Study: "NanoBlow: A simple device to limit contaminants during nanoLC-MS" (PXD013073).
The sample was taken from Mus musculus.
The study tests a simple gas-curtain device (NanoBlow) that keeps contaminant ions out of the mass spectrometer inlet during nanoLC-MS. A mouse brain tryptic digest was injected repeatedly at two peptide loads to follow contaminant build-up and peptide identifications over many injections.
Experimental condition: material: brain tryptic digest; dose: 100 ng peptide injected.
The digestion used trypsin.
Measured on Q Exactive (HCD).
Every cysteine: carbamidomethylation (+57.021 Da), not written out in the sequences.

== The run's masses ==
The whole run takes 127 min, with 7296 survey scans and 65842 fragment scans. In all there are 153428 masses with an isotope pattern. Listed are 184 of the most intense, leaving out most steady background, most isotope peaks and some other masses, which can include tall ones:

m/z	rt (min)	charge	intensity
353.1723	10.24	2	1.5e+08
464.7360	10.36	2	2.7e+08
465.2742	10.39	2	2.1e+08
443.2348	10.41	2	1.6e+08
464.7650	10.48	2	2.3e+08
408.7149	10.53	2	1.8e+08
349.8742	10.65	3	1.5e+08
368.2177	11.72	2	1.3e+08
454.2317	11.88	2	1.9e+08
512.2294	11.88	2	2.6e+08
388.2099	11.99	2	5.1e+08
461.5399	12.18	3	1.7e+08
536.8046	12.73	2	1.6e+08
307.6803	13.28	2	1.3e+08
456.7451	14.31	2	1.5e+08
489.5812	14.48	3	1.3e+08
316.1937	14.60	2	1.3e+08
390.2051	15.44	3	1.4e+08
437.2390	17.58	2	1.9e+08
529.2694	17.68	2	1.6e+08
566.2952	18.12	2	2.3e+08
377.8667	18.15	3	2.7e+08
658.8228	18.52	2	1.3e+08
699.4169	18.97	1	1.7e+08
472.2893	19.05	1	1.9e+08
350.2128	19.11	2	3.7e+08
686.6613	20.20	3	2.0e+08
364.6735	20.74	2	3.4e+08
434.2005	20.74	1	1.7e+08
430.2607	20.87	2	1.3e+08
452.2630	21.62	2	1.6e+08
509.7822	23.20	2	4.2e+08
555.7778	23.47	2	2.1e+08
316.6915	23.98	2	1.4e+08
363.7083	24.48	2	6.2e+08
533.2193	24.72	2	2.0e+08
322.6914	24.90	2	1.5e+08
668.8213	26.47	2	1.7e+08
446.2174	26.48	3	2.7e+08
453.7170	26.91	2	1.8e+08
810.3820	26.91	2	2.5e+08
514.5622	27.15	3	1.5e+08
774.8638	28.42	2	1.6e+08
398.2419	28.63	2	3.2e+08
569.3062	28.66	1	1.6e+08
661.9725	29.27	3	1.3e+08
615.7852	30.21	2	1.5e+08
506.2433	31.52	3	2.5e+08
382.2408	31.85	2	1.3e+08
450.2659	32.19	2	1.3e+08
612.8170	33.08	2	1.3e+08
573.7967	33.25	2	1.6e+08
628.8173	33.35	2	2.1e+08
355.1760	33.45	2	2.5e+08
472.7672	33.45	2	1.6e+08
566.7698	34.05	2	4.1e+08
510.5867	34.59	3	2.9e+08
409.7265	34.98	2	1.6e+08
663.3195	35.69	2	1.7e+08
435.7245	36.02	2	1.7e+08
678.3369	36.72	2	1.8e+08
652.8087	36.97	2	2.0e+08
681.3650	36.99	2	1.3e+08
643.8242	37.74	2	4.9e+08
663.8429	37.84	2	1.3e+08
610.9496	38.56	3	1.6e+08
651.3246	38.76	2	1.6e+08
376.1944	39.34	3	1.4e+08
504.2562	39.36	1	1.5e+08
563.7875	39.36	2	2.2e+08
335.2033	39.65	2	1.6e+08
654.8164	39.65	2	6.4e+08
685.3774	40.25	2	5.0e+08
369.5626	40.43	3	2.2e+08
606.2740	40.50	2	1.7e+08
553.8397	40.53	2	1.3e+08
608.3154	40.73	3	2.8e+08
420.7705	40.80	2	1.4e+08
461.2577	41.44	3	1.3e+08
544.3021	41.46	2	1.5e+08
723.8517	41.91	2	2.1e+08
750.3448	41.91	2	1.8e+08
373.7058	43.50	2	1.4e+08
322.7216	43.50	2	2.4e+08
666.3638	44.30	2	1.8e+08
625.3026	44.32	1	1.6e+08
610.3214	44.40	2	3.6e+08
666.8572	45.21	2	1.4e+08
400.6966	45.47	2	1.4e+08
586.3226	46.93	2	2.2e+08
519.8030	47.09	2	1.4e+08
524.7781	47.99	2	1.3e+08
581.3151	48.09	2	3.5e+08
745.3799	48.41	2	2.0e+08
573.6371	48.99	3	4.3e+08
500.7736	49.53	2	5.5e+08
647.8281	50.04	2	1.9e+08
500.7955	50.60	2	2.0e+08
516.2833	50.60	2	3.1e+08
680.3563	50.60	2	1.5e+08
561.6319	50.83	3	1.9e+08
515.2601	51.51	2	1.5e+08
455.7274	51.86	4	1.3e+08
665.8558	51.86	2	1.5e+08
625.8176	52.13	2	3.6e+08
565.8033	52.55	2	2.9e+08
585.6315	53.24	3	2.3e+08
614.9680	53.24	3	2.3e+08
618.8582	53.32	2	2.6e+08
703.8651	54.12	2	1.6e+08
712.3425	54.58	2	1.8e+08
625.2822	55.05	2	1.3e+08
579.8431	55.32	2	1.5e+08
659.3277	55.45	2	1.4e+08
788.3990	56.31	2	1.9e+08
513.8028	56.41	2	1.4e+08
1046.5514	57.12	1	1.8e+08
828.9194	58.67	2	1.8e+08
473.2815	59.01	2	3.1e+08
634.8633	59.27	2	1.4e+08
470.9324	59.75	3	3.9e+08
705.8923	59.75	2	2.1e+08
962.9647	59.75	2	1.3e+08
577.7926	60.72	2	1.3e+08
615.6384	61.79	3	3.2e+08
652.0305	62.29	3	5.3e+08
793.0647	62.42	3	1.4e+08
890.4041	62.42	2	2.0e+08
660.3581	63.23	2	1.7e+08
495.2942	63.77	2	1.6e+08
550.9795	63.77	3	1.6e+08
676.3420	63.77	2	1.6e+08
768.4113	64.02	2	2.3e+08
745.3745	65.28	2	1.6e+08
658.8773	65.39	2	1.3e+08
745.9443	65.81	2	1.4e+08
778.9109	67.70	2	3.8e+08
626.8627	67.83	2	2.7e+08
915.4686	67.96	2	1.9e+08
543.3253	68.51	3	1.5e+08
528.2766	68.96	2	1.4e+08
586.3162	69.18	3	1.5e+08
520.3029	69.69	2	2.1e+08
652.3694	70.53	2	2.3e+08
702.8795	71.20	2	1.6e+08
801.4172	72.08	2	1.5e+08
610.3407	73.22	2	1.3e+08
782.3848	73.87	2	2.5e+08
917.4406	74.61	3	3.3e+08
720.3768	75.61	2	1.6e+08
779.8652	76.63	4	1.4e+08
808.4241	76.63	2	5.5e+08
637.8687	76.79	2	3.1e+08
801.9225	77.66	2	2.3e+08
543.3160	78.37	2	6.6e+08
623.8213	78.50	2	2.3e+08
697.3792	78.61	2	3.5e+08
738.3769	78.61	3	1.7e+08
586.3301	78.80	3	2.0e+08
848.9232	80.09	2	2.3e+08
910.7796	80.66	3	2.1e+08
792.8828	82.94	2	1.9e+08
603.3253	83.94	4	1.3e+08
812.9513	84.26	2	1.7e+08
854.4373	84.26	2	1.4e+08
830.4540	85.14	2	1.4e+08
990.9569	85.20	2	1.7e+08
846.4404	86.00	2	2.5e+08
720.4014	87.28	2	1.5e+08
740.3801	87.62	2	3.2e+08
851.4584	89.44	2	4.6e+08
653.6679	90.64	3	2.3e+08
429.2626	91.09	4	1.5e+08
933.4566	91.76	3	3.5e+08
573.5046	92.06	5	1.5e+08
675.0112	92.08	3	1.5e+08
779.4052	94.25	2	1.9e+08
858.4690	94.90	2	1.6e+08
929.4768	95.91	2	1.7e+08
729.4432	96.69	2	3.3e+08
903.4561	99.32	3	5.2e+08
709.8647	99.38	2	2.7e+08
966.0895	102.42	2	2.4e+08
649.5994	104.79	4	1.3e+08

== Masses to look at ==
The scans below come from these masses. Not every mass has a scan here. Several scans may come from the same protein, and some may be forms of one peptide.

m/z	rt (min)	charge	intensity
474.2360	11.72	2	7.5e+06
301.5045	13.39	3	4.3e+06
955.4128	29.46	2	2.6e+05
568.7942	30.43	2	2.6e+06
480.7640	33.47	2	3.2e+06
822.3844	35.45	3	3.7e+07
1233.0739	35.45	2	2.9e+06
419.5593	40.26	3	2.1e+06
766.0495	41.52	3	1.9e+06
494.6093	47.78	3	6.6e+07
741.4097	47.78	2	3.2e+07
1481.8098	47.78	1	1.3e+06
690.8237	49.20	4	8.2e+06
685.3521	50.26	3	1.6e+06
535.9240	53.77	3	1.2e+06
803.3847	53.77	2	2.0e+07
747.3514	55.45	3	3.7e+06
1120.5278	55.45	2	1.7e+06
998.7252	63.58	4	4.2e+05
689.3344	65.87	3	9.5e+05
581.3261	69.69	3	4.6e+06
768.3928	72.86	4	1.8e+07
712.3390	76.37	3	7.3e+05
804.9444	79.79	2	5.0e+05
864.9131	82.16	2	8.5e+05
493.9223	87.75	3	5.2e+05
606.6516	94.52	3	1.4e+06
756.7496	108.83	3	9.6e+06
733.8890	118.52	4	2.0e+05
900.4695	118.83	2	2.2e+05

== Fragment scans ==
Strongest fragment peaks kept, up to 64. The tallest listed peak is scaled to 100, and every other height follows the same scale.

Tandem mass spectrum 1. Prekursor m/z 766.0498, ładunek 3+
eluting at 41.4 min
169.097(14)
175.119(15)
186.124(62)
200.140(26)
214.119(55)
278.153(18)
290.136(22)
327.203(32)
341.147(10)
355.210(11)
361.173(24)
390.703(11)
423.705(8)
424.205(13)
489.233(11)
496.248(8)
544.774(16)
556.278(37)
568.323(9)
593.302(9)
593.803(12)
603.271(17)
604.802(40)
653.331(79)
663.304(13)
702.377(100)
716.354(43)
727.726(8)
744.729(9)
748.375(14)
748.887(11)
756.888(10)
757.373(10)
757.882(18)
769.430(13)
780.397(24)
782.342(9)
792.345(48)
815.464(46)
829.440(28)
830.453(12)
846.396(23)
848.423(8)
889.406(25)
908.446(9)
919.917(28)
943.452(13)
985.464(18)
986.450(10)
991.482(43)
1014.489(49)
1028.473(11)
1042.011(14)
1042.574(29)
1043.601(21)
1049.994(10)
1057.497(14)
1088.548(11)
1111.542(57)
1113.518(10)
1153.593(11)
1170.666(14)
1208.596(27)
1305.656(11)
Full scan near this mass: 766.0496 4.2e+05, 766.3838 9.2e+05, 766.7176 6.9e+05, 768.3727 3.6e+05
Sequence: AKPPPGGEQEPPPPAPQDVEMK
Probability correct: 90%
From: 26S proteasome non-ATPase regulatory subunit 3 (Psmd3, P14685)
Peaks accounted for:
ion	m/z
y12++	653.331
y10	1111.542
y9	1014.489
b10	991.482
y11++	604.802
y10++	556.278
y11	1208.596
b2	200.140
y7	846.396
y2	278.153
y5-H2O	603.271
b11++	544.774
y18-NH3++	943.452
b12++ isotope	593.803
y4-NH3	489.233
y12	1305.656
b11	1088.548
internal-PQD	341.147
b12++	593.302
b10++	496.248
y7++	423.705

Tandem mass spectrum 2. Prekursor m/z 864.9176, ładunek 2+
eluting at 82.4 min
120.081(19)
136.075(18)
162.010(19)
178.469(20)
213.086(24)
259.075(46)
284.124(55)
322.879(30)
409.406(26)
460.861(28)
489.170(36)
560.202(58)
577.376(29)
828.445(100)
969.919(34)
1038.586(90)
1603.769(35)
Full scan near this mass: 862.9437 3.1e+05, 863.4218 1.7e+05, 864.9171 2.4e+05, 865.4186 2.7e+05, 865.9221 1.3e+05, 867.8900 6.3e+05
Sequence: [Acetyl]-SM[Oxidation]PDAMPLPGVGEELK
Probability correct: 90%
From: S-adenosylhomocysteine hydrolase-like protein 1 (Ahcyl1, Q80SW1)
Peaks accounted for:
ion	m/z
y8	828.445
y10	1038.586
b5	560.202
internal-PDA	284.124
b2-H2O	259.075
b4	489.170
b2-CH4SO	213.086

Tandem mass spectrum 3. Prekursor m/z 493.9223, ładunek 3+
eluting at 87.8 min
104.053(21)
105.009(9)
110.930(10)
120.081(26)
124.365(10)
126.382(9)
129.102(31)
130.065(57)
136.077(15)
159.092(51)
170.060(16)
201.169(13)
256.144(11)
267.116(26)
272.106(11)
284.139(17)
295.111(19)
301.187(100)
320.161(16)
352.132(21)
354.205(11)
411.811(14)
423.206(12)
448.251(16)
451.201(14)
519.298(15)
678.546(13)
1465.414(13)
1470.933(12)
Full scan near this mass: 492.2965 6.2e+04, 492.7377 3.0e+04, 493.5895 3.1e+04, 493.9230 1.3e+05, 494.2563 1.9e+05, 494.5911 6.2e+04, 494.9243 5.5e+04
Sequence: MYGVLPWNAFPGK
Probability correct: 99%
From: Myelin proteolipid protein (Plp1, P60202)
Peaks accounted for:
ion	m/z
y3	301.187
imm W	159.092
y1-H2O	129.102
imm F	120.081
a2	267.116
b3	352.132
imm M	104.053
b2	295.111
internal-PW	284.139
internal-YGV	320.161
y4	448.251
imm Y	136.077
y5	519.298
b4	451.201
a4	423.206
internal-PW-CO	256.144

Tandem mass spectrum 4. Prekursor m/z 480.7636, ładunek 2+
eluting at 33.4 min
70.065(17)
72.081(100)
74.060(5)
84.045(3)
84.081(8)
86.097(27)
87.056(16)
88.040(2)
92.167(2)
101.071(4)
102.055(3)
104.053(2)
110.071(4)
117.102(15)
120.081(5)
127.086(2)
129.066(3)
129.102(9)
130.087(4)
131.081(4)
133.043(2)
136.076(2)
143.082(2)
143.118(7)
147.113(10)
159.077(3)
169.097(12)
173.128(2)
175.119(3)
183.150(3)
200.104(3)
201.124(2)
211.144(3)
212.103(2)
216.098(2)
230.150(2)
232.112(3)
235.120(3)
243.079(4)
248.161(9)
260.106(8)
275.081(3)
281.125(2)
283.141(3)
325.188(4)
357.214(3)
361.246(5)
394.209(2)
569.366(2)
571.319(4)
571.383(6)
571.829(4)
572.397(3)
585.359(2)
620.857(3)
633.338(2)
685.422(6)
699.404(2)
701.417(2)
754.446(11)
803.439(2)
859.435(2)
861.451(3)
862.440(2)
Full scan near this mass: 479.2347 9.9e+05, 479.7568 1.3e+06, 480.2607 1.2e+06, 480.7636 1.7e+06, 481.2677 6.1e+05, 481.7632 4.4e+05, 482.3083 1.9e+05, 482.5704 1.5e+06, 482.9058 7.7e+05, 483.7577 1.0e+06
Sequence: VCNP[Oxidation]IITK
Probability correct: 60%
From: Heat shock cognate 71 kDa protein (Hspa8, P63017), if the peptide is right
Peaks accounted for:
ion	m/z
imm V	72.081
imm L/I	86.097
imm P	70.065
imm N	87.056
y1	147.113
y1-H2O	129.102
y2	248.161
b2	260.106
imm K-NH3	84.081
y3	361.246
imm T	74.060
y1-NH3	130.087
a2	232.112
internal-CN	275.081
y7	861.451
y6	701.417
imm C(cam)	133.043
y5-H2O	569.366
y2-H2O	230.150

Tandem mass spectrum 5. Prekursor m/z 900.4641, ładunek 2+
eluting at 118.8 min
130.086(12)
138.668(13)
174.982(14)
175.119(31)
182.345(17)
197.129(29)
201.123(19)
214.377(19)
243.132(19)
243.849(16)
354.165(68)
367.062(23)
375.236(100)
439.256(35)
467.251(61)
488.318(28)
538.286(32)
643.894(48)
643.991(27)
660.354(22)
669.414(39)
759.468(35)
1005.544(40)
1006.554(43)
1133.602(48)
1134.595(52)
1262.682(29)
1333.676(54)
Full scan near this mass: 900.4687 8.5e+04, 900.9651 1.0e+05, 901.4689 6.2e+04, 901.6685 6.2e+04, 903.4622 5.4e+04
Sequence: EIE[Dehydrated]IAEQDMSALISLR
Probability correct: 80%
Not ruled out: E[Dehydrated]IEIAEQDMSALISLR [5%]
From: S-adenosylhomocysteine hydrolase-like protein 1 (Ahcyl1, Q80SW1)
Peaks accounted for under the best match:
ion	m/z
y3	375.236
b3	354.165
b4	467.251
y12	1333.676
y10	1133.602
y9 isotope	1006.554
y9	1005.544
y7	759.468
a4	439.256
b5	538.286
y1	175.119
y4	488.318
b2	243.132
internal-IS	201.123

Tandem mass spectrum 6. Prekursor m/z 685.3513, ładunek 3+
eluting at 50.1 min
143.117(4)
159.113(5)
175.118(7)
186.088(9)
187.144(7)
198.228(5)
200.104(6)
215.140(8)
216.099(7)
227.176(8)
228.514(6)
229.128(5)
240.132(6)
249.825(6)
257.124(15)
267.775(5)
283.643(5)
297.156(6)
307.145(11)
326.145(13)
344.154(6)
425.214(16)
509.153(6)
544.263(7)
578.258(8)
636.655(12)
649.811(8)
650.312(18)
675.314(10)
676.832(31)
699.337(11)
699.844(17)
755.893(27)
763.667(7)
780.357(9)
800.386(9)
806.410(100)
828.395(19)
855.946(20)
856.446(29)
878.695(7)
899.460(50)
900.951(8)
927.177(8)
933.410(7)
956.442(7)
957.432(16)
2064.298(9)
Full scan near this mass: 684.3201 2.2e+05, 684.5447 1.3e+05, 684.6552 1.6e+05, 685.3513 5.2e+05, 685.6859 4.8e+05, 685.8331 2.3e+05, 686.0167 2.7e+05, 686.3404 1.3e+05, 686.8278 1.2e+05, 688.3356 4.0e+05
Sequence: AGQSVTIVAQYRPEEYSR
Probability correct: 99%
From: Disks large homolog 3 (Dlg3, P70175)
Peaks accounted for:
ion	m/z
y13++	806.410
y15++	899.460
y14++ isotope	856.446
y12++	755.893
y14++	855.946
y11++ isotope	699.844
y3	425.214
b3	257.124
b4-H2O	326.145
y11++	699.337
y6	780.357
internal-GQ	186.088
internal-TI	215.140
y10++	649.811
internal-TI-CO	187.144
y1	175.118
internal-QS	216.099
b6	544.263
internal-AQ	200.104
b4	344.154
a3	229.128

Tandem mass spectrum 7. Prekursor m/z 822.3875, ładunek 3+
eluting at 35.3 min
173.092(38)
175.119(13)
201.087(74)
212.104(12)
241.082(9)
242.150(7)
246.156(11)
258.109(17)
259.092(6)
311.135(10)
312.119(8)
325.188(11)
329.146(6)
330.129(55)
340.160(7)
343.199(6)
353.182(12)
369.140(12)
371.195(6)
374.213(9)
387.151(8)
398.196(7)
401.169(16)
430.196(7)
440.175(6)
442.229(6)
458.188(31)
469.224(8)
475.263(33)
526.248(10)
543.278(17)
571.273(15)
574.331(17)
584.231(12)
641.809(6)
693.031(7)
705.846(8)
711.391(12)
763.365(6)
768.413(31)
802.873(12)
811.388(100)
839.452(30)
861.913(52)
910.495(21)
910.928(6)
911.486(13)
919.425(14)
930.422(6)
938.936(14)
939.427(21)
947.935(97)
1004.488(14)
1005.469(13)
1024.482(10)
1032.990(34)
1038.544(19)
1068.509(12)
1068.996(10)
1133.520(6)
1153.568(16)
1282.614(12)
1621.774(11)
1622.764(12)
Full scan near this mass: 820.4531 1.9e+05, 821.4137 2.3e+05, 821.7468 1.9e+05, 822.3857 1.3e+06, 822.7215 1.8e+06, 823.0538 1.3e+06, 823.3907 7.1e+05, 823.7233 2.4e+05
Sequence: AEEAGIGDTPNQEDQAAGHVTQAR
Probability correct: 99%
From: a variant or close relative of Microtubule-associated protein tau (Mapt, P10637)
Peaks accounted for:
ion	m/z
y15++	811.388
y18++	947.935
b2	201.087
b3	330.129
y16++	861.913
a2	173.092
y20++	1032.990
y4	475.263
y7	768.413
b5	458.188
y8	839.452
y9	910.495
y18-NH3++	939.427
y10	1038.544
y5	574.331
internal-QE	258.109
a6	543.278
b4	401.169
y11	1153.568
b6	571.273
y19++	1004.488
y18-H2O++	938.936
y17++	919.425
y1	175.119
internal-PNQED	584.231
y15 isotope	1622.764
y21++	1068.509
y6	711.391
y15-NH3++	802.873
y12	1282.614
internal-PN	212.104
y2	246.156
y15	1621.774
y20-NH3++	1024.482
internal-EE-H2O	241.082
y3	374.213
b3-H2O	312.119
internal-EEAG	387.151
y13++	705.846
a5	430.196
internal-PNQ	340.160
internal-AGI	242.150
y12++	641.809
internal-EAGI	371.195
b5-H2O	440.175
internal-EE	259.092

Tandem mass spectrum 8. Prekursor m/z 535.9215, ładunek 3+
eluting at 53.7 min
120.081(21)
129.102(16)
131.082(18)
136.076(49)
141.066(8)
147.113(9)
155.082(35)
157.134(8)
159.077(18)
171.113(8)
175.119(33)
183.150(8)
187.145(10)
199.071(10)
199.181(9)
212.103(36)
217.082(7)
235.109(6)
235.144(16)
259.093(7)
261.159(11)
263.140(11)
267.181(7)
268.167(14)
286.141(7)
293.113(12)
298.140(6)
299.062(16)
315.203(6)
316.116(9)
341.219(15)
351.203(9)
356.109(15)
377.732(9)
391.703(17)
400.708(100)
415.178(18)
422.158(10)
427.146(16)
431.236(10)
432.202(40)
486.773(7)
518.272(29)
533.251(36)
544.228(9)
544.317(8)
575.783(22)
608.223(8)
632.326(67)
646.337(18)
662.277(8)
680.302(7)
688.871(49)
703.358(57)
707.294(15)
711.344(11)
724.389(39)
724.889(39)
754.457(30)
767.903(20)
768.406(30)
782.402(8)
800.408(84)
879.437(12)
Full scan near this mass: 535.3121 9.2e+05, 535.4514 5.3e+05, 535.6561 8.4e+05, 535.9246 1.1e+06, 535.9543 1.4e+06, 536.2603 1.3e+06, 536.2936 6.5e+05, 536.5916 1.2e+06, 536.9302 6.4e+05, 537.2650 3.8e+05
Sequence: VYEEDAVPGLTPCR
Probability correct: 90%
From: Cytochrome b-c1 complex subunit 1, mitochondrial (Uqcrc1, Q9CZ13)
Peaks accounted for:
ion	m/z
y7++	400.708
y7	800.408
y6	703.358
imm Y	136.076
y3	432.202
y4	533.251
y1	175.119
y5	646.337
y3-NH3	415.178
y7-H2O++	391.703
a2	235.144
b6	707.294
internal-AVP	268.167
b2	263.140
internal-YEE	422.158
internal-EDA	316.116
y7-H2O	782.402
internal-DAV	286.141

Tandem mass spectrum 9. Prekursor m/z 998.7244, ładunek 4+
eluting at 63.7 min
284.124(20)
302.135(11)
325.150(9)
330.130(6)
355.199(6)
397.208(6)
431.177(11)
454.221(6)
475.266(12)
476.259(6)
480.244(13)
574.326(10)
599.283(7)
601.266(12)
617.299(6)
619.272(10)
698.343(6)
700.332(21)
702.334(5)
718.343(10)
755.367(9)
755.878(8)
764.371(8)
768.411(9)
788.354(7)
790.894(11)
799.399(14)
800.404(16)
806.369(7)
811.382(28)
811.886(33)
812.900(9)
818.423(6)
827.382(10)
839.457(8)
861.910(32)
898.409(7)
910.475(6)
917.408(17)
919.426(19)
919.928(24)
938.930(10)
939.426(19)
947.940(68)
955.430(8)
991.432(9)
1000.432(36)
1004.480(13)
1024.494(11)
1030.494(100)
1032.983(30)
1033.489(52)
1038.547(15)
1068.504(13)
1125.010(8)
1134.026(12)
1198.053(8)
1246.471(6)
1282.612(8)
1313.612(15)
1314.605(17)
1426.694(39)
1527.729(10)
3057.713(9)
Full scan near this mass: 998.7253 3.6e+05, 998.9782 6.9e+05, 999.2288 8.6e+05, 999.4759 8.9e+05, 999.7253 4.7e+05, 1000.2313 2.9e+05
Against scan 7, the neutral mass is about 1526.73 Da heavier. The peaks in common include scan 7's y12, y15++, y16++, y17++, y18++, y19++, y20++ and y21++.
Sequence: [Gln->pyro-Glu]-QAAAQPHTEIPEGITAEEAGIGDTPNQEDQAAGHVTQAR
Probability correct: 99%
From: a variant or close relative of Microtubule-associated protein tau (Mapt, P10637)
Peaks accounted for:
ion	m/z
b10	1030.494
y18++	947.940
y20++ isotope	1033.489
b14	1426.694
y15++ isotope	811.886
y16++	861.910
y20++	1032.983
y15++	811.382
b18-H2O++	919.928
internal-PEG	284.124
y18-NH3++	939.426
y17++	919.426
b13 isotope	1314.605
b9	917.408
b13	1313.612
y10	1038.547
y21++	1068.504
y19++	1004.480
y4	475.266
b16-H2O++	790.894
internal-TAE	302.135
y20-NH3++	1024.494
internal-TAEE	431.177
y5	574.326
b15	1527.729
y18-H2O++	938.930
b4	325.150
y7	768.411
b15-H2O++	755.367
y12	1282.612
b15++	764.371
y8	839.457
b8	788.354
internal-IPEG	397.208
internal-AEE	330.130
y9	910.475

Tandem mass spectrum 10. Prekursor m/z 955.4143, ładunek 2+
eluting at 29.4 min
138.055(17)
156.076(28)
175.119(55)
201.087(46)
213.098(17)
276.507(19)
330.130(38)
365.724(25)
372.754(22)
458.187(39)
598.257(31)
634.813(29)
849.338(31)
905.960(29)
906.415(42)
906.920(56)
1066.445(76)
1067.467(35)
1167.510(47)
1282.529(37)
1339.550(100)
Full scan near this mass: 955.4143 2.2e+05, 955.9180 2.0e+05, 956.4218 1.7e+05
Relative to scan 7, the neutral mass is about 555.33 Da lighter. Shared peaks include that scan's b2, b3 and b5. Moved by the same mass: scan 7's y15 to 1066.445 (y10 here).
Sequence: AEEAGIGDTPNQEDQAAGH
Probability correct: 99%
From: Microtubule-associated protein tau (Mapt, P10637)
Peaks accounted for:
ion	m/z
y13	1339.550
y10	1066.445
y11	1167.510
b2	201.087
b5	458.187
b3	330.130
y12	1282.529
y6	598.257
y1	156.076
y2	213.098

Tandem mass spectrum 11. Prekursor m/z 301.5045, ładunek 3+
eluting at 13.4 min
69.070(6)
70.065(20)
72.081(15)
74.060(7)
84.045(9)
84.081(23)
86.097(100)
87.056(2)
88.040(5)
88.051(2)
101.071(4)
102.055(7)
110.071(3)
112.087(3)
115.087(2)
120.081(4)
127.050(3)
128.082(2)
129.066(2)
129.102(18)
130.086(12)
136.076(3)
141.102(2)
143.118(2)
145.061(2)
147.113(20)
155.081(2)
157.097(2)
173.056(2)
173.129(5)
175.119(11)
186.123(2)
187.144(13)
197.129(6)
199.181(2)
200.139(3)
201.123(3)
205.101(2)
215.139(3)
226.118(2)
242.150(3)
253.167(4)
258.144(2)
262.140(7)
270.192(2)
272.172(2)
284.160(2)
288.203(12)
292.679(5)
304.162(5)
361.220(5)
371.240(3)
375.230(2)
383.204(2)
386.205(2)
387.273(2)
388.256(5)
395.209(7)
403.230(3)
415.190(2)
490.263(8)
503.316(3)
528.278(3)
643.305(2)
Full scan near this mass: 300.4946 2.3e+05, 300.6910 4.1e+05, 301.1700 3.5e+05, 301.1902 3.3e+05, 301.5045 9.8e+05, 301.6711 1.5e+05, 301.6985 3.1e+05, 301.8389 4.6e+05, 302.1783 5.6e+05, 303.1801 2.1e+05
Sequence: IREEIDK
Probability correct: 75%
Not ruled out: VSQAAADLK [15%]
Peaks accounted for under the best match:
ion	m/z
imm L/I	86.097
imm K-NH3	84.081
y1	147.113
y1-H2O	129.102
y1-NH3	130.086
imm E-H2O	84.045
y2	262.140
imm E	102.055
y6++	395.209
y1++	74.060
imm D	88.040
b2-NH3	253.167
b4	528.278
a3	371.240
imm R-NH3	112.087
y6-H2O++	386.205
b2	270.192

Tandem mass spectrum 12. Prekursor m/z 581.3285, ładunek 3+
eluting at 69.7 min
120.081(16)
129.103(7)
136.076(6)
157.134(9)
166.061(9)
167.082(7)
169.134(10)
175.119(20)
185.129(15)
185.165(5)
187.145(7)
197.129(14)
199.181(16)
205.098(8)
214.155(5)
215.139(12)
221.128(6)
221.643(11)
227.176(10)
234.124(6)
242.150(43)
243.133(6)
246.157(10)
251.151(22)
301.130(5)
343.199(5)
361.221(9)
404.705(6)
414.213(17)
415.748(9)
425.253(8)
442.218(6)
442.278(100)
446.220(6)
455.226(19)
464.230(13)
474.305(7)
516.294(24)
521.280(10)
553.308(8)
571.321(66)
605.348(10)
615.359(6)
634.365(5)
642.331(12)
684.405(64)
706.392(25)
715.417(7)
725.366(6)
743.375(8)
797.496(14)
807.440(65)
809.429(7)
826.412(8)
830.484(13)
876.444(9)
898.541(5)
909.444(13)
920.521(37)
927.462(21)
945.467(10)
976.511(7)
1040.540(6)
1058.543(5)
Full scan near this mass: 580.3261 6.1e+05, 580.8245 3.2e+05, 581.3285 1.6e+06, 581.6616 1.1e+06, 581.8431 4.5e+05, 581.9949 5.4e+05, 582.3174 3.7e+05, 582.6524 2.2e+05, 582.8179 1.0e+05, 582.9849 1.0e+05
Sequence: IHYLDTTTLIEPVAR
Probability correct: 99%
From: Adapter molecule crk (Crk, Q64010)
Peaks accounted for:
ion	m/z
y4	442.278
y5	571.321
y6	684.405
b2	251.151
b8-H2O	927.462
y1	175.119
b3	414.213
internal-LI-CO	199.181
internal-PV	197.129
y7	797.496
b8-H2O++	464.230
internal-TL	215.139
b5	642.331
y4++	221.643
y2	246.157
b8	945.467
internal-LI	227.176
internal-PV-CO	169.134
y5-H2O	553.308
y4-NH3	425.253
b7-H2O	826.412
b6	743.375
internal-TL-CO	187.145
b9-H2O	1040.540
b6-H2O	725.366
internal-IE	243.133
imm Y	136.076
internal-HY	301.130
y8	898.541
b9	1058.543
Looks chimeric with: GAILTTMLVSR, charge 2, m/z 581.34; its peaks: b3 242.150, y3 361.221, y4 474.305, y5 605.348, y6 706.392, y7 807.440, y8 920.521

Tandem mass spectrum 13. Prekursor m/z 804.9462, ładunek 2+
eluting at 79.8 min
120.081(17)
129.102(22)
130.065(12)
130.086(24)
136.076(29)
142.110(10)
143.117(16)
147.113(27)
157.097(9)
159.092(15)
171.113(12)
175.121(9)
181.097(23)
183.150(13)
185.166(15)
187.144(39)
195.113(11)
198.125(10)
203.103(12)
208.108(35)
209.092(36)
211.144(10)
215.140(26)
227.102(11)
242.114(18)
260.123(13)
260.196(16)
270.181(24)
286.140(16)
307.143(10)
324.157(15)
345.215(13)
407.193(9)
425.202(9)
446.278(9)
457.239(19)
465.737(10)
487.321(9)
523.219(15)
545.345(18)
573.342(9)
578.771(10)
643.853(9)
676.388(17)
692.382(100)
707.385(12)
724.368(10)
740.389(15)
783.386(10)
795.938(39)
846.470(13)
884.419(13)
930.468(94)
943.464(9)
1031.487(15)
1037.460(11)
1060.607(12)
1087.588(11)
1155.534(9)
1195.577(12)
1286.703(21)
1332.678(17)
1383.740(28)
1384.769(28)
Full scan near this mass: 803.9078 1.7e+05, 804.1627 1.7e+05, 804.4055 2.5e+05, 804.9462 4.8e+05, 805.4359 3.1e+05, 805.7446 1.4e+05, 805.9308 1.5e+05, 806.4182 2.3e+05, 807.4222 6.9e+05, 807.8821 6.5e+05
Sequence: QPPPETIMEVNLLK
Probability correct: 99%
From: Disks large homolog 3 (Dlg3, P70175)
Peaks accounted for:
ion	m/z
y12++	692.382
precursor-H2O++	795.938
b2-NH3	209.092
b2-H2O	208.108
y12	1383.740
y1	147.113
y1-NH3	130.086
y1-H2O	129.102
y11	1286.703
y2	260.196
internal-PPE	324.157
y7	846.470
y9	1060.607
a2	198.125
y4	487.321
y11++	643.853
internal-PPET	425.202
Looks chimeric with: IGDEYFTFITDCK, charge 2, m/z 804.87; its peaks: b2 171.113, b3 286.140, y2 307.143, y4 523.219, y7 884.419, y8 1031.487

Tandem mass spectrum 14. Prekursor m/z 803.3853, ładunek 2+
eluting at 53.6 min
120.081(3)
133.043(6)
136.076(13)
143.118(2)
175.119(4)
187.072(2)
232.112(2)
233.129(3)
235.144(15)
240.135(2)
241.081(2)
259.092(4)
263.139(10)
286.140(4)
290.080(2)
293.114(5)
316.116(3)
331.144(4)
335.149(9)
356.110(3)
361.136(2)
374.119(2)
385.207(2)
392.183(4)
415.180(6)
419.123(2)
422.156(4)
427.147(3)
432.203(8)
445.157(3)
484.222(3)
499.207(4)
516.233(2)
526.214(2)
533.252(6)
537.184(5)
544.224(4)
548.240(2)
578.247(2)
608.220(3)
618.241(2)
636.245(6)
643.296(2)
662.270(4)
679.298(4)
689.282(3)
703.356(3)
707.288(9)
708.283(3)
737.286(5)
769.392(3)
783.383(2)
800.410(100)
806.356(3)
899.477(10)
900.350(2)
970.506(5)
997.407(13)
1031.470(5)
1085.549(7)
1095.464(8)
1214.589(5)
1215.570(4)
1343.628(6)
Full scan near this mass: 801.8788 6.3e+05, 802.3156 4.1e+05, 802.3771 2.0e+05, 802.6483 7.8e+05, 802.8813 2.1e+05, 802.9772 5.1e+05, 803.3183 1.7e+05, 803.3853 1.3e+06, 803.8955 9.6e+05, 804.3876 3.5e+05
The same neutral mass as scan 8, at another charge and at about the same time. Shared peaks include that scan's b2, b6, y1, y3, y4, y6 and y7.
Sequence: VYEEDAVPGLTPCR
Probability correct: 99%
From: Cytochrome b-c1 complex subunit 1, mitochondrial (Uqcrc1, Q9CZ13)
Peaks accounted for:
ion	m/z
y7	800.410
a2	235.144
imm Y	136.076
b2	263.139
y8	899.477
b6	707.288
y2	335.149
y3	432.203
y10	1085.549
imm C(cam)	133.043
y4	533.252
y12	1343.628
y3-NH3	415.180
b5	636.245
y9	970.506
y11	1214.589
internal-YE	293.114
internal-YEED	537.184
b3	392.183
internal-YEE	422.156
a6	679.298
internal-DAV	286.140
y1	175.119
internal-EE	259.092
y6	703.356
internal-EDA	316.116
internal-EED-H2O	356.110
internal-EEDA	445.157
b7	806.356
b6-H2O	689.282
b5-H2O	618.241
y7-NH3	783.383
internal-DA	187.072
internal-EE-H2O	241.081
internal-EED	374.119

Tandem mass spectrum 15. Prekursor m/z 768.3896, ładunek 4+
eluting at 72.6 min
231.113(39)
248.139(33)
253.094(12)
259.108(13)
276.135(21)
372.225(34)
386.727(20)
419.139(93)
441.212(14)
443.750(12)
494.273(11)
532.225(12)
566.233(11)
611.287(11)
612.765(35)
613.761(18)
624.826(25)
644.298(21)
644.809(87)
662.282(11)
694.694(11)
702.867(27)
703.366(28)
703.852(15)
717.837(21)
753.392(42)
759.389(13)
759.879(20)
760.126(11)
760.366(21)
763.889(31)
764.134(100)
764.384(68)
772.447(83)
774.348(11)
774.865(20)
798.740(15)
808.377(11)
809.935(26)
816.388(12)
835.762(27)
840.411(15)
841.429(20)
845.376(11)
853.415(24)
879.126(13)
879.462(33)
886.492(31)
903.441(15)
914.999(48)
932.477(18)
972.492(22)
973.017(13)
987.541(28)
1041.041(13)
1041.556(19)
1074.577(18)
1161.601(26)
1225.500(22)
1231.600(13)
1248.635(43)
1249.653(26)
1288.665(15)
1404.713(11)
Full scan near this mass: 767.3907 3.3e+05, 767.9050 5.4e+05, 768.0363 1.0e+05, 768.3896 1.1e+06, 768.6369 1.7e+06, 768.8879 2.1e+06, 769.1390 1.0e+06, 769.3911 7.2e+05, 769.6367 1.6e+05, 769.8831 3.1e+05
Sequence: QFCLQNAQHDPLLTGVSSSTNPFRPQK
Probability correct: 99%
From: Guanine nucleotide-binding protein G(I)/G(S)/G(O) subunit gamma-5 (Gng5, Q80SZ7)
Peaks accounted for:
ion	m/z
precursor-NH3++++	764.134
b3-NH3	419.139
y6	772.447
precursor-NH3++++ isotope	764.384
y17++	914.999
y11	1248.635
y14++	753.392
b10-H2O++	612.765
y3	372.225
y24+++ isotope	879.462
a2	248.139
y7	886.492
precursor-H2O++++	763.889
y8	987.541
y13++ isotope	703.366
y13++	702.867
y15++	809.935
y10	1161.601
y11++	624.826
b15-H2O++	853.415
b10-NH3	1225.500
b12-H2O++	717.837
b2	276.135
y23+++	841.429
b13-NH3++	774.865
y6++	386.727
y9	1074.577
y25+++	932.477
y22+++	798.740
b16-NH3++	903.441
b2-NH3	259.108
y24+++	879.126
y19++	1041.041
y11-NH3	1231.600
internal-HD	253.094
b4-NH3	532.225
y7++	443.750
y13	1404.713
y8++	494.273

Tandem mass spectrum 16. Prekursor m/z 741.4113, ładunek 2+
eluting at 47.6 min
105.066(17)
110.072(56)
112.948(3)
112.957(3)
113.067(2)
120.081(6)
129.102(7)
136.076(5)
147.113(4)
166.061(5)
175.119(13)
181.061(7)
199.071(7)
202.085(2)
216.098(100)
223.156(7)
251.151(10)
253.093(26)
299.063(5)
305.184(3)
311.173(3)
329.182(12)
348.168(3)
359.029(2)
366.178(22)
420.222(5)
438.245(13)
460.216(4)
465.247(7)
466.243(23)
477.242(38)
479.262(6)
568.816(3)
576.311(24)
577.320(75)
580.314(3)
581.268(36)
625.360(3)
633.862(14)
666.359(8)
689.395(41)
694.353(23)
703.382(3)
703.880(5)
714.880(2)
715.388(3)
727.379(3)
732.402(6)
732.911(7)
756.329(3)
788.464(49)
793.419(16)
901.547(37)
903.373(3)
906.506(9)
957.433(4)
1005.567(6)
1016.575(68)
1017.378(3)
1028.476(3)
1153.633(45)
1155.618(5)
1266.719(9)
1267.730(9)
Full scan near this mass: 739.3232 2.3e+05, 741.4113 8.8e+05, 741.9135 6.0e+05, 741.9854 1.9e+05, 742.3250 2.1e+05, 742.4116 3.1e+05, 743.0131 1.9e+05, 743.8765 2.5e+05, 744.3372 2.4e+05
Sequence: SQIHDIVLVGGSTR
Probability correct: 99%
From: Heat shock cognate 71 kDa protein (Hspa8, P63017)
Peaks accounted for:
ion	m/z
b2	216.098
y11++	577.320
y10	1016.575
imm H	110.072
y8	788.464
y11	1153.633
y7	689.395
y5	477.242
y9	901.547
b5	581.268
internal-HD	253.093
y6	576.311
b4	466.243
b6	694.353
internal-IHD	366.178
b7	793.419
y12++	633.862
y1	175.119
a4	438.245
b3	329.182
internal-IH	251.151
y12 isotope	1267.730
y12	1266.719
b8	906.506
a6	666.359
b2-NH3	199.071
internal-IH-CO	223.156
internal-HDIV	465.247
b9	1005.567
precursor-H2O++	732.402
internal-IHDI	479.262
y4	420.222
y5-NH3	460.216
b3-H2O	311.173
internal-GGS	202.085

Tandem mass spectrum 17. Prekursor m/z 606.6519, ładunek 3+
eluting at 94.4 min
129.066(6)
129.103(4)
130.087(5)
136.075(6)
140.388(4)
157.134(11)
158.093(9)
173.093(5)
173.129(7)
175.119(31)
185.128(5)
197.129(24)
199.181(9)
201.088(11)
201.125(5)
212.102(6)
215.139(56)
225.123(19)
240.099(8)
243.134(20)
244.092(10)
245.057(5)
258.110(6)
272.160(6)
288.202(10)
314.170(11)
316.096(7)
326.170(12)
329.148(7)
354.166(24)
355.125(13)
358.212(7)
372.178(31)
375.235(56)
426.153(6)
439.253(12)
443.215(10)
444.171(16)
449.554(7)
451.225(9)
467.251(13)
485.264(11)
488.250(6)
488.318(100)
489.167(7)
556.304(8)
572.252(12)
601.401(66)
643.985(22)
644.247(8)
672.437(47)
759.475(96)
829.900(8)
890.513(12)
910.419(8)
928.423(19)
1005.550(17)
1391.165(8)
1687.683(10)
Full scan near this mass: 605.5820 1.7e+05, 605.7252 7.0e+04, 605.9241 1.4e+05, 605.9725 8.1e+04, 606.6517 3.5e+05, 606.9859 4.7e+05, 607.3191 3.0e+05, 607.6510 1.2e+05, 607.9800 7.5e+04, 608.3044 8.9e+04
Sequence: EIEIAEQDMSALISLR
Probability correct: 99%
From: S-adenosylhomocysteine hydrolase-like protein 1 (Ahcyl1, Q80SW1)
Peaks accounted for:
ion	m/z
y4	488.318
y7	759.475
y5	601.401
y3	375.235
a2	215.139
y6	672.437
b3	372.178
y1	175.119
b3-H2O	354.166
b2	243.134
b8	928.423
b2-H2O	225.123
y9	1005.550
internal-AEQD	444.171
b4-H2O	467.251
y8	890.513
internal-EIA	314.170
internal-IA-CO	157.134
internal-AE	201.088
b4	485.264
internal-QD	244.092
y2	288.202
internal-EIAE	443.215
y1-NH3	158.093
internal-EQ-H2O	240.099
b8-H2O	910.419
b5	556.304
internal-AEQ	329.148
y3-NH3	358.212
internal-IS-CO	173.129
internal-SAL	272.160
internal-EQ	258.110
internal-IS	201.125
internal-IA	185.128
internal-AE-CO	173.093

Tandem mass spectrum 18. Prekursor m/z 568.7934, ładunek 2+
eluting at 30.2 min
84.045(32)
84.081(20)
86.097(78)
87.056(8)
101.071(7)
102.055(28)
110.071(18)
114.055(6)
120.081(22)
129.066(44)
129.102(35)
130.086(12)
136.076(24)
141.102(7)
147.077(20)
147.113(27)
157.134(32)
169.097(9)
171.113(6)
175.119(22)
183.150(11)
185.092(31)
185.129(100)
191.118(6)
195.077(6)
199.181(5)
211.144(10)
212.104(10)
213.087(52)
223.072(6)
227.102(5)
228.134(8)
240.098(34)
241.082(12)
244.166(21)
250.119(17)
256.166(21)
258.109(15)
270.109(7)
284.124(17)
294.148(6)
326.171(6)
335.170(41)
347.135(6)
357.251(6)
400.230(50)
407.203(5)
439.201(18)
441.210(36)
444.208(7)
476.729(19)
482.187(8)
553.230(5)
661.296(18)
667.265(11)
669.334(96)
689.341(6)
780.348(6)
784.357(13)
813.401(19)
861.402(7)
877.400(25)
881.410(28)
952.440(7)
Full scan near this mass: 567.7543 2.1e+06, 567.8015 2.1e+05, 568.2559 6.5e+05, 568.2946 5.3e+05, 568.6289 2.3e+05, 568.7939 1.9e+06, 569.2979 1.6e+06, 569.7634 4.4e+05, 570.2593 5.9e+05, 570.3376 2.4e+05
Sequence: LAAPDPGDPQR
Probability correct: 99%
From: PRA1 family protein 2 (Praf2, Q9JIG8)
Peaks accounted for:
ion	m/z
b2	185.129
y6	669.334
imm L/I	86.097
internal-PD	213.087
y3	400.230
y6++	335.170
y8++	441.210
imm Q-NH3	84.045
a2	157.134
internal-PD-CO	185.092
y8	881.410
y1	175.119
b3	256.166
y9++	476.729
internal-APD	284.124
y7	784.357
internal-AP	169.097
internal-PDPGD	482.187
internal-AP-CO	141.102
internal-DPG	270.109
imm Q	101.071
y9	952.440

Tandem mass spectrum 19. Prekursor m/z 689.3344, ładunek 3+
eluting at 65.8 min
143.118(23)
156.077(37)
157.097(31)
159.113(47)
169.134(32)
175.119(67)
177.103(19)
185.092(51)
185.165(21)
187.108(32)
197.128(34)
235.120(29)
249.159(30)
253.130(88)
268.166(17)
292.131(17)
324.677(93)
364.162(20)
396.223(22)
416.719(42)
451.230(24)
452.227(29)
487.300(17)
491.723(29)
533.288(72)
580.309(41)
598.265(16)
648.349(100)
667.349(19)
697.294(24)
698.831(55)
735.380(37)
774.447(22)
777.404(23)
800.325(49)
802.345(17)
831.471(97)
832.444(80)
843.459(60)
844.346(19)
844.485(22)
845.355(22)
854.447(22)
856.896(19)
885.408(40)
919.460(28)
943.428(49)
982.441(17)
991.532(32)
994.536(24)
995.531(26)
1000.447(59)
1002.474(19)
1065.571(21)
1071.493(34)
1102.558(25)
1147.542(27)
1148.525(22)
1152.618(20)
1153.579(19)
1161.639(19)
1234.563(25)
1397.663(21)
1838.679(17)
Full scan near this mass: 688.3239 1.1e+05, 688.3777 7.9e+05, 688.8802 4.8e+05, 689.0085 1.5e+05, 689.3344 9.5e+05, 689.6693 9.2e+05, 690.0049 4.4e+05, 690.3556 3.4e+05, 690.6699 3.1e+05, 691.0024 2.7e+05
Sequence: TPTHEMFVGFSPSPVAQPH
Probability correct: 99%
From: Phosphatidylinositol-binding clathrin assembly protein (Picalm, Q7M6Y3)
Peaks accounted for:
ion	m/z
y6	648.349
y6++	324.677
y2	253.130
y8	832.444
b9	1000.447
b8	943.428
y8++	416.719
internal-PSPVAQ	580.309
y7	735.380
y1	156.077
y4	452.227
b9-H2O++	491.723
y2-H2O	235.120
y9	919.460
b10	1147.542
b11	1234.563
y9-H2O++	451.230
b6	697.294
internal-PVAQ	396.223
y3-NH3	364.162
internal-GFS	292.131
b9-H2O	982.441
internal-PVA	268.166

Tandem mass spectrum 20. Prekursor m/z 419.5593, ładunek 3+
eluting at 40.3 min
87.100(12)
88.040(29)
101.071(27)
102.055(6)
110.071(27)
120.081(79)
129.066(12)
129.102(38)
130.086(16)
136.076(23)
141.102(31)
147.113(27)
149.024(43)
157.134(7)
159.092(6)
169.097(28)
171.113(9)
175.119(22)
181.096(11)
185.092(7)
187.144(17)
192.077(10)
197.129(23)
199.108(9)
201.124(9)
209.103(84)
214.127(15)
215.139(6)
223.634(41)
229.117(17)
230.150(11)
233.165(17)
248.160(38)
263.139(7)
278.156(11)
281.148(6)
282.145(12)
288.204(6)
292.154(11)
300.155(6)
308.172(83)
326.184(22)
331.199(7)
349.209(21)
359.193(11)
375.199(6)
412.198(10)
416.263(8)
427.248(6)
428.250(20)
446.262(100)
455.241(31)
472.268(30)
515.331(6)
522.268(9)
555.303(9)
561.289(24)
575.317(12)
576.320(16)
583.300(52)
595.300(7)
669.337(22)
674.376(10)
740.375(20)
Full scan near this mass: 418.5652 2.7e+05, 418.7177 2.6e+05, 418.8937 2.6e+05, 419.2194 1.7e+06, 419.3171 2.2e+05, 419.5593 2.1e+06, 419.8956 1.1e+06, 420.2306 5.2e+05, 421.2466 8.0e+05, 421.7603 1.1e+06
Sequence: AHVFQIDPTTK
Probability correct: 99%
From: Homer protein homolog 3 (Homer3, Q99JP6)
Peaks accounted for:
ion	m/z
y4	446.262
b2	209.103
b3	308.172
imm F	120.081
b5	583.300
y4++	223.634
y1-H2O	129.102
y2	248.160
b4	455.241
imm D	88.040
imm Q	101.071
imm H	110.071
y1	147.113
y5	561.289
y3	349.209
y4-H2O	428.250
internal-ID	229.117
y1-NH3	130.086
internal-PTT-H2O	282.145
b5++	292.154
internal-PT-H2O	181.096
y2-H2O	230.150
y6	674.376
a5	555.303
internal-ID-CO	201.124
internal-PT-CO	171.113
internal-PT	199.108
y3-H2O	331.199
a4	427.248
y5++	281.148
internal-PTT	300.155

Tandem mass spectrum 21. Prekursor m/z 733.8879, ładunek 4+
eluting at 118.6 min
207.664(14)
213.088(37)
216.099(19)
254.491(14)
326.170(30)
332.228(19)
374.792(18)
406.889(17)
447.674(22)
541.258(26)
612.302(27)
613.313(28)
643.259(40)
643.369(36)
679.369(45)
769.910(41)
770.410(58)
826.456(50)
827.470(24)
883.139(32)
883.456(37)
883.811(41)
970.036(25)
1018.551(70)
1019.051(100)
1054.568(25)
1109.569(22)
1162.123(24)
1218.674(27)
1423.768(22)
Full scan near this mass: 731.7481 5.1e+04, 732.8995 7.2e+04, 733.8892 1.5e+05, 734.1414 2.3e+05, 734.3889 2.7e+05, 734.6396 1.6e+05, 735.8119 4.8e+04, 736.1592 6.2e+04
Sequence: GDIPDLSQAPSSLLDALEQHLASLEGKK
Probability correct: 90%
From: Phosphatidylinositol-binding clathrin assembly protein (Picalm, Q7M6Y3)
Peaks accounted for:
ion	m/z
y19++ isotope	1019.051
y19++	1018.551
y14++ isotope	770.410
y15++	826.456
y19+++	679.369
y14++	769.910
y6-H2O	643.369
y25+++	883.139
internal-DIP	326.170
internal-PSSLLD	613.313
internal-PDLSQ	541.258
y18++	970.036
y13	1423.768
y21-NH3++	1109.569
y3	332.228

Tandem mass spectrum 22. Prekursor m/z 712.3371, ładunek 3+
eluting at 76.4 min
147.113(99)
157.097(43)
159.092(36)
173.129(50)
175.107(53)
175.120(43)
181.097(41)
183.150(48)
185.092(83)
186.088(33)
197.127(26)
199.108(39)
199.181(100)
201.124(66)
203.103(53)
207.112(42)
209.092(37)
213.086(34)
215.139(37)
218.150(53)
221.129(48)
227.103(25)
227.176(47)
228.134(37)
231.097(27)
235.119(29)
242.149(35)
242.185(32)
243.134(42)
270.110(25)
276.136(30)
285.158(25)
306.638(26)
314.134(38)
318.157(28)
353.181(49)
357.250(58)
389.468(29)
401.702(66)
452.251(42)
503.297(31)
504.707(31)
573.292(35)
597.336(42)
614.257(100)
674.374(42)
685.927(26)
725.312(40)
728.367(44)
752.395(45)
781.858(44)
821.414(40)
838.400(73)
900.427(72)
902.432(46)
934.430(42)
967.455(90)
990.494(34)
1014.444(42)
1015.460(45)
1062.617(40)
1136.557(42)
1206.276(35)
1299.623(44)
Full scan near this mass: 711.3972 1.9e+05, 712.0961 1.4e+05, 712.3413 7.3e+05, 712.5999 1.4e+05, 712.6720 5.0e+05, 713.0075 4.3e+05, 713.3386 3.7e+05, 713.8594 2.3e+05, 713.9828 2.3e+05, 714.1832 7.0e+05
Sequence: TTEQLIEAVNNGDFEAYAK plus a sodium ion in place of a proton (+21.982 Da), site not determined
Probability correct: 90%
From: Calcium/calmodulin-dependent protein kinase type II subunit beta (Camk2b, P28652)
Peaks accounted for:
ion	m/z
y1	147.113
b2-H2O	185.092
y15++	838.400
y8	900.427
y2-NH3	201.124
y2	218.150
b2	203.103
a2	175.107
y16++	902.432
y14++	781.858
y6	728.367
y4	452.251
y9	1014.444
y13++	725.312
b3-H2O	314.134
b5	573.292
b9-NH3	990.494
internal-AVN	285.158

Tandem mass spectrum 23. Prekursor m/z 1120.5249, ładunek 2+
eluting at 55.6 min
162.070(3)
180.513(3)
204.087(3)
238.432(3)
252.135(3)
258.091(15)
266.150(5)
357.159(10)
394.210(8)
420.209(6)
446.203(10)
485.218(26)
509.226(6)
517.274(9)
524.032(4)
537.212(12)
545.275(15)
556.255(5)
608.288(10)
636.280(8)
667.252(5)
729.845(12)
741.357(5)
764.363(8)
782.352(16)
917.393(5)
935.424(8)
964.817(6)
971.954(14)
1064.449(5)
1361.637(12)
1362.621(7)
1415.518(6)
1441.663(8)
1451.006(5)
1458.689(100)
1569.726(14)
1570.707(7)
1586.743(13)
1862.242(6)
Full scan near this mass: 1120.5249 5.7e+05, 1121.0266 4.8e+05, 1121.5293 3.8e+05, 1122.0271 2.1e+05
Sequence: EPAPCVQPPTVEANAMQTGDK
Probability correct: 90%
From: Breast carcinoma-amplified sequence 1 homolog (Bcas1, Q80YN3)
Peaks accounted for:
ion	m/z
y14	1458.689
internal-PCVQ	485.218
b7	782.352
internal-PC	258.091
y18++	971.954
y15-NH3	1569.726
y15	1586.743
b5-H2O	537.212
y14++	729.845
y13	1361.637
internal-PCV	357.159
b6-H2O	636.280
y14-NH3	1441.663
y9	935.424
y4	420.209
internal-PAP	266.150

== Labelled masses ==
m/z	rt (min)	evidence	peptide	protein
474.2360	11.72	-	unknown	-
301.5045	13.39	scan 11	IREEIDK (uncertain)	-
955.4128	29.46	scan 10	AEEAGIGDTPNQEDQAAGH	Mapt
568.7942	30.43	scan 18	LAAPDPGDPQR	Praf2
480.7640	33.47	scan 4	VCNP[Oxidation]IITK (uncertain)	Hspa8, if the peptide is right
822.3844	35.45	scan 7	AEEAGIGDTPNQEDQAAGHVTQAR	a variant or close relative of Mapt
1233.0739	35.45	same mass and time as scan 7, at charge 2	AEEAGIGDTPNQEDQAAGHVTQAR	a variant or close relative of Mapt
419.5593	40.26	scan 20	AHVFQIDPTTK	Homer3
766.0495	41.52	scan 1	AKPPPGGEQEPPPPAPQDVEMK	Psmd3
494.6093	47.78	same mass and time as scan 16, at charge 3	SQIHDIVLVGGSTR	Hspa8
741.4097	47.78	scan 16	SQIHDIVLVGGSTR	Hspa8
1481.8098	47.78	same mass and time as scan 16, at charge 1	SQIHDIVLVGGSTR	Hspa8
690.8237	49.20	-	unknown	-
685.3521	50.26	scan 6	AGQSVTIVAQYRPEEYSR	Dlg3
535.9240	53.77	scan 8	VYEEDAVPGLTPCR	Uqcrc1
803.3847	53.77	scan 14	VYEEDAVPGLTPCR	Uqcrc1
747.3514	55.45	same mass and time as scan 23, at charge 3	EPAPCVQPPTVEANAMQTGDK	Bcas1
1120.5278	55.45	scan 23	EPAPCVQPPTVEANAMQTGDK	Bcas1
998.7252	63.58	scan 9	[Gln->pyro-Glu]-QAAAQPHTEIPEGITAEEAGIGDTPNQEDQAAGHVTQAR	a variant or close relative of Mapt
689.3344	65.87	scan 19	TPTHEMFVGFSPSPVAQPH	Picalm
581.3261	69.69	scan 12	IHYLDTTTLIEPVAR	Crk
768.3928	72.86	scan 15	QFCLQNAQHDPLLTGVSSSTNPFRPQK	Gng5
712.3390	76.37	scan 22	TTEQLIEAVNNGDFEAYAK with a sodium ion in place of a proton (+21.982 Da); the site is not settled	Camk2b
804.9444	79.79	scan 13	QPPPETIMEVNLLK	Dlg3
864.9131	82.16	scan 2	[Acetyl]-SM[Oxidation]PDAMPLPGVGEELK	Ahcyl1
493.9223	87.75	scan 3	MYGVLPWNAFPGK	Plp1
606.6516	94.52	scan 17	EIEIAEQDMSALISLR	Ahcyl1
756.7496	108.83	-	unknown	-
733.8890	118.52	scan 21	GDIPDLSQAPSSLLDALEQHLASLEGKK	Picalm
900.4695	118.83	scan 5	EIE[Dehydrated]IAEQDMSALISLR (site uncertain)	Ahcyl1

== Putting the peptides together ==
- Scans 2, 5 and 17: 2 peptides of S-adenosylhomocysteine hydrolase-like protein 1 (Ahcyl1, Q80SW1). These scans cover residues 2-17 and 119-134 of its 530 residues.
- Scans 6 and 13: 2 peptides of Disks large homolog 3 (Dlg3, P70175). These scans cover residues 236-249 and 473-490 of its 849 residues.
- Scans 7, 9 and 10: 3 peptides of Microtubule-associated protein tau (Mapt, P10637) or of its close relatives.
- Scans 19 and 21: 2 peptides of Phosphatidylinositol-binding clathrin assembly protein (Picalm, Q7M6Y3). These scans cover residues 262-289 and 462-480 of its 660 residues.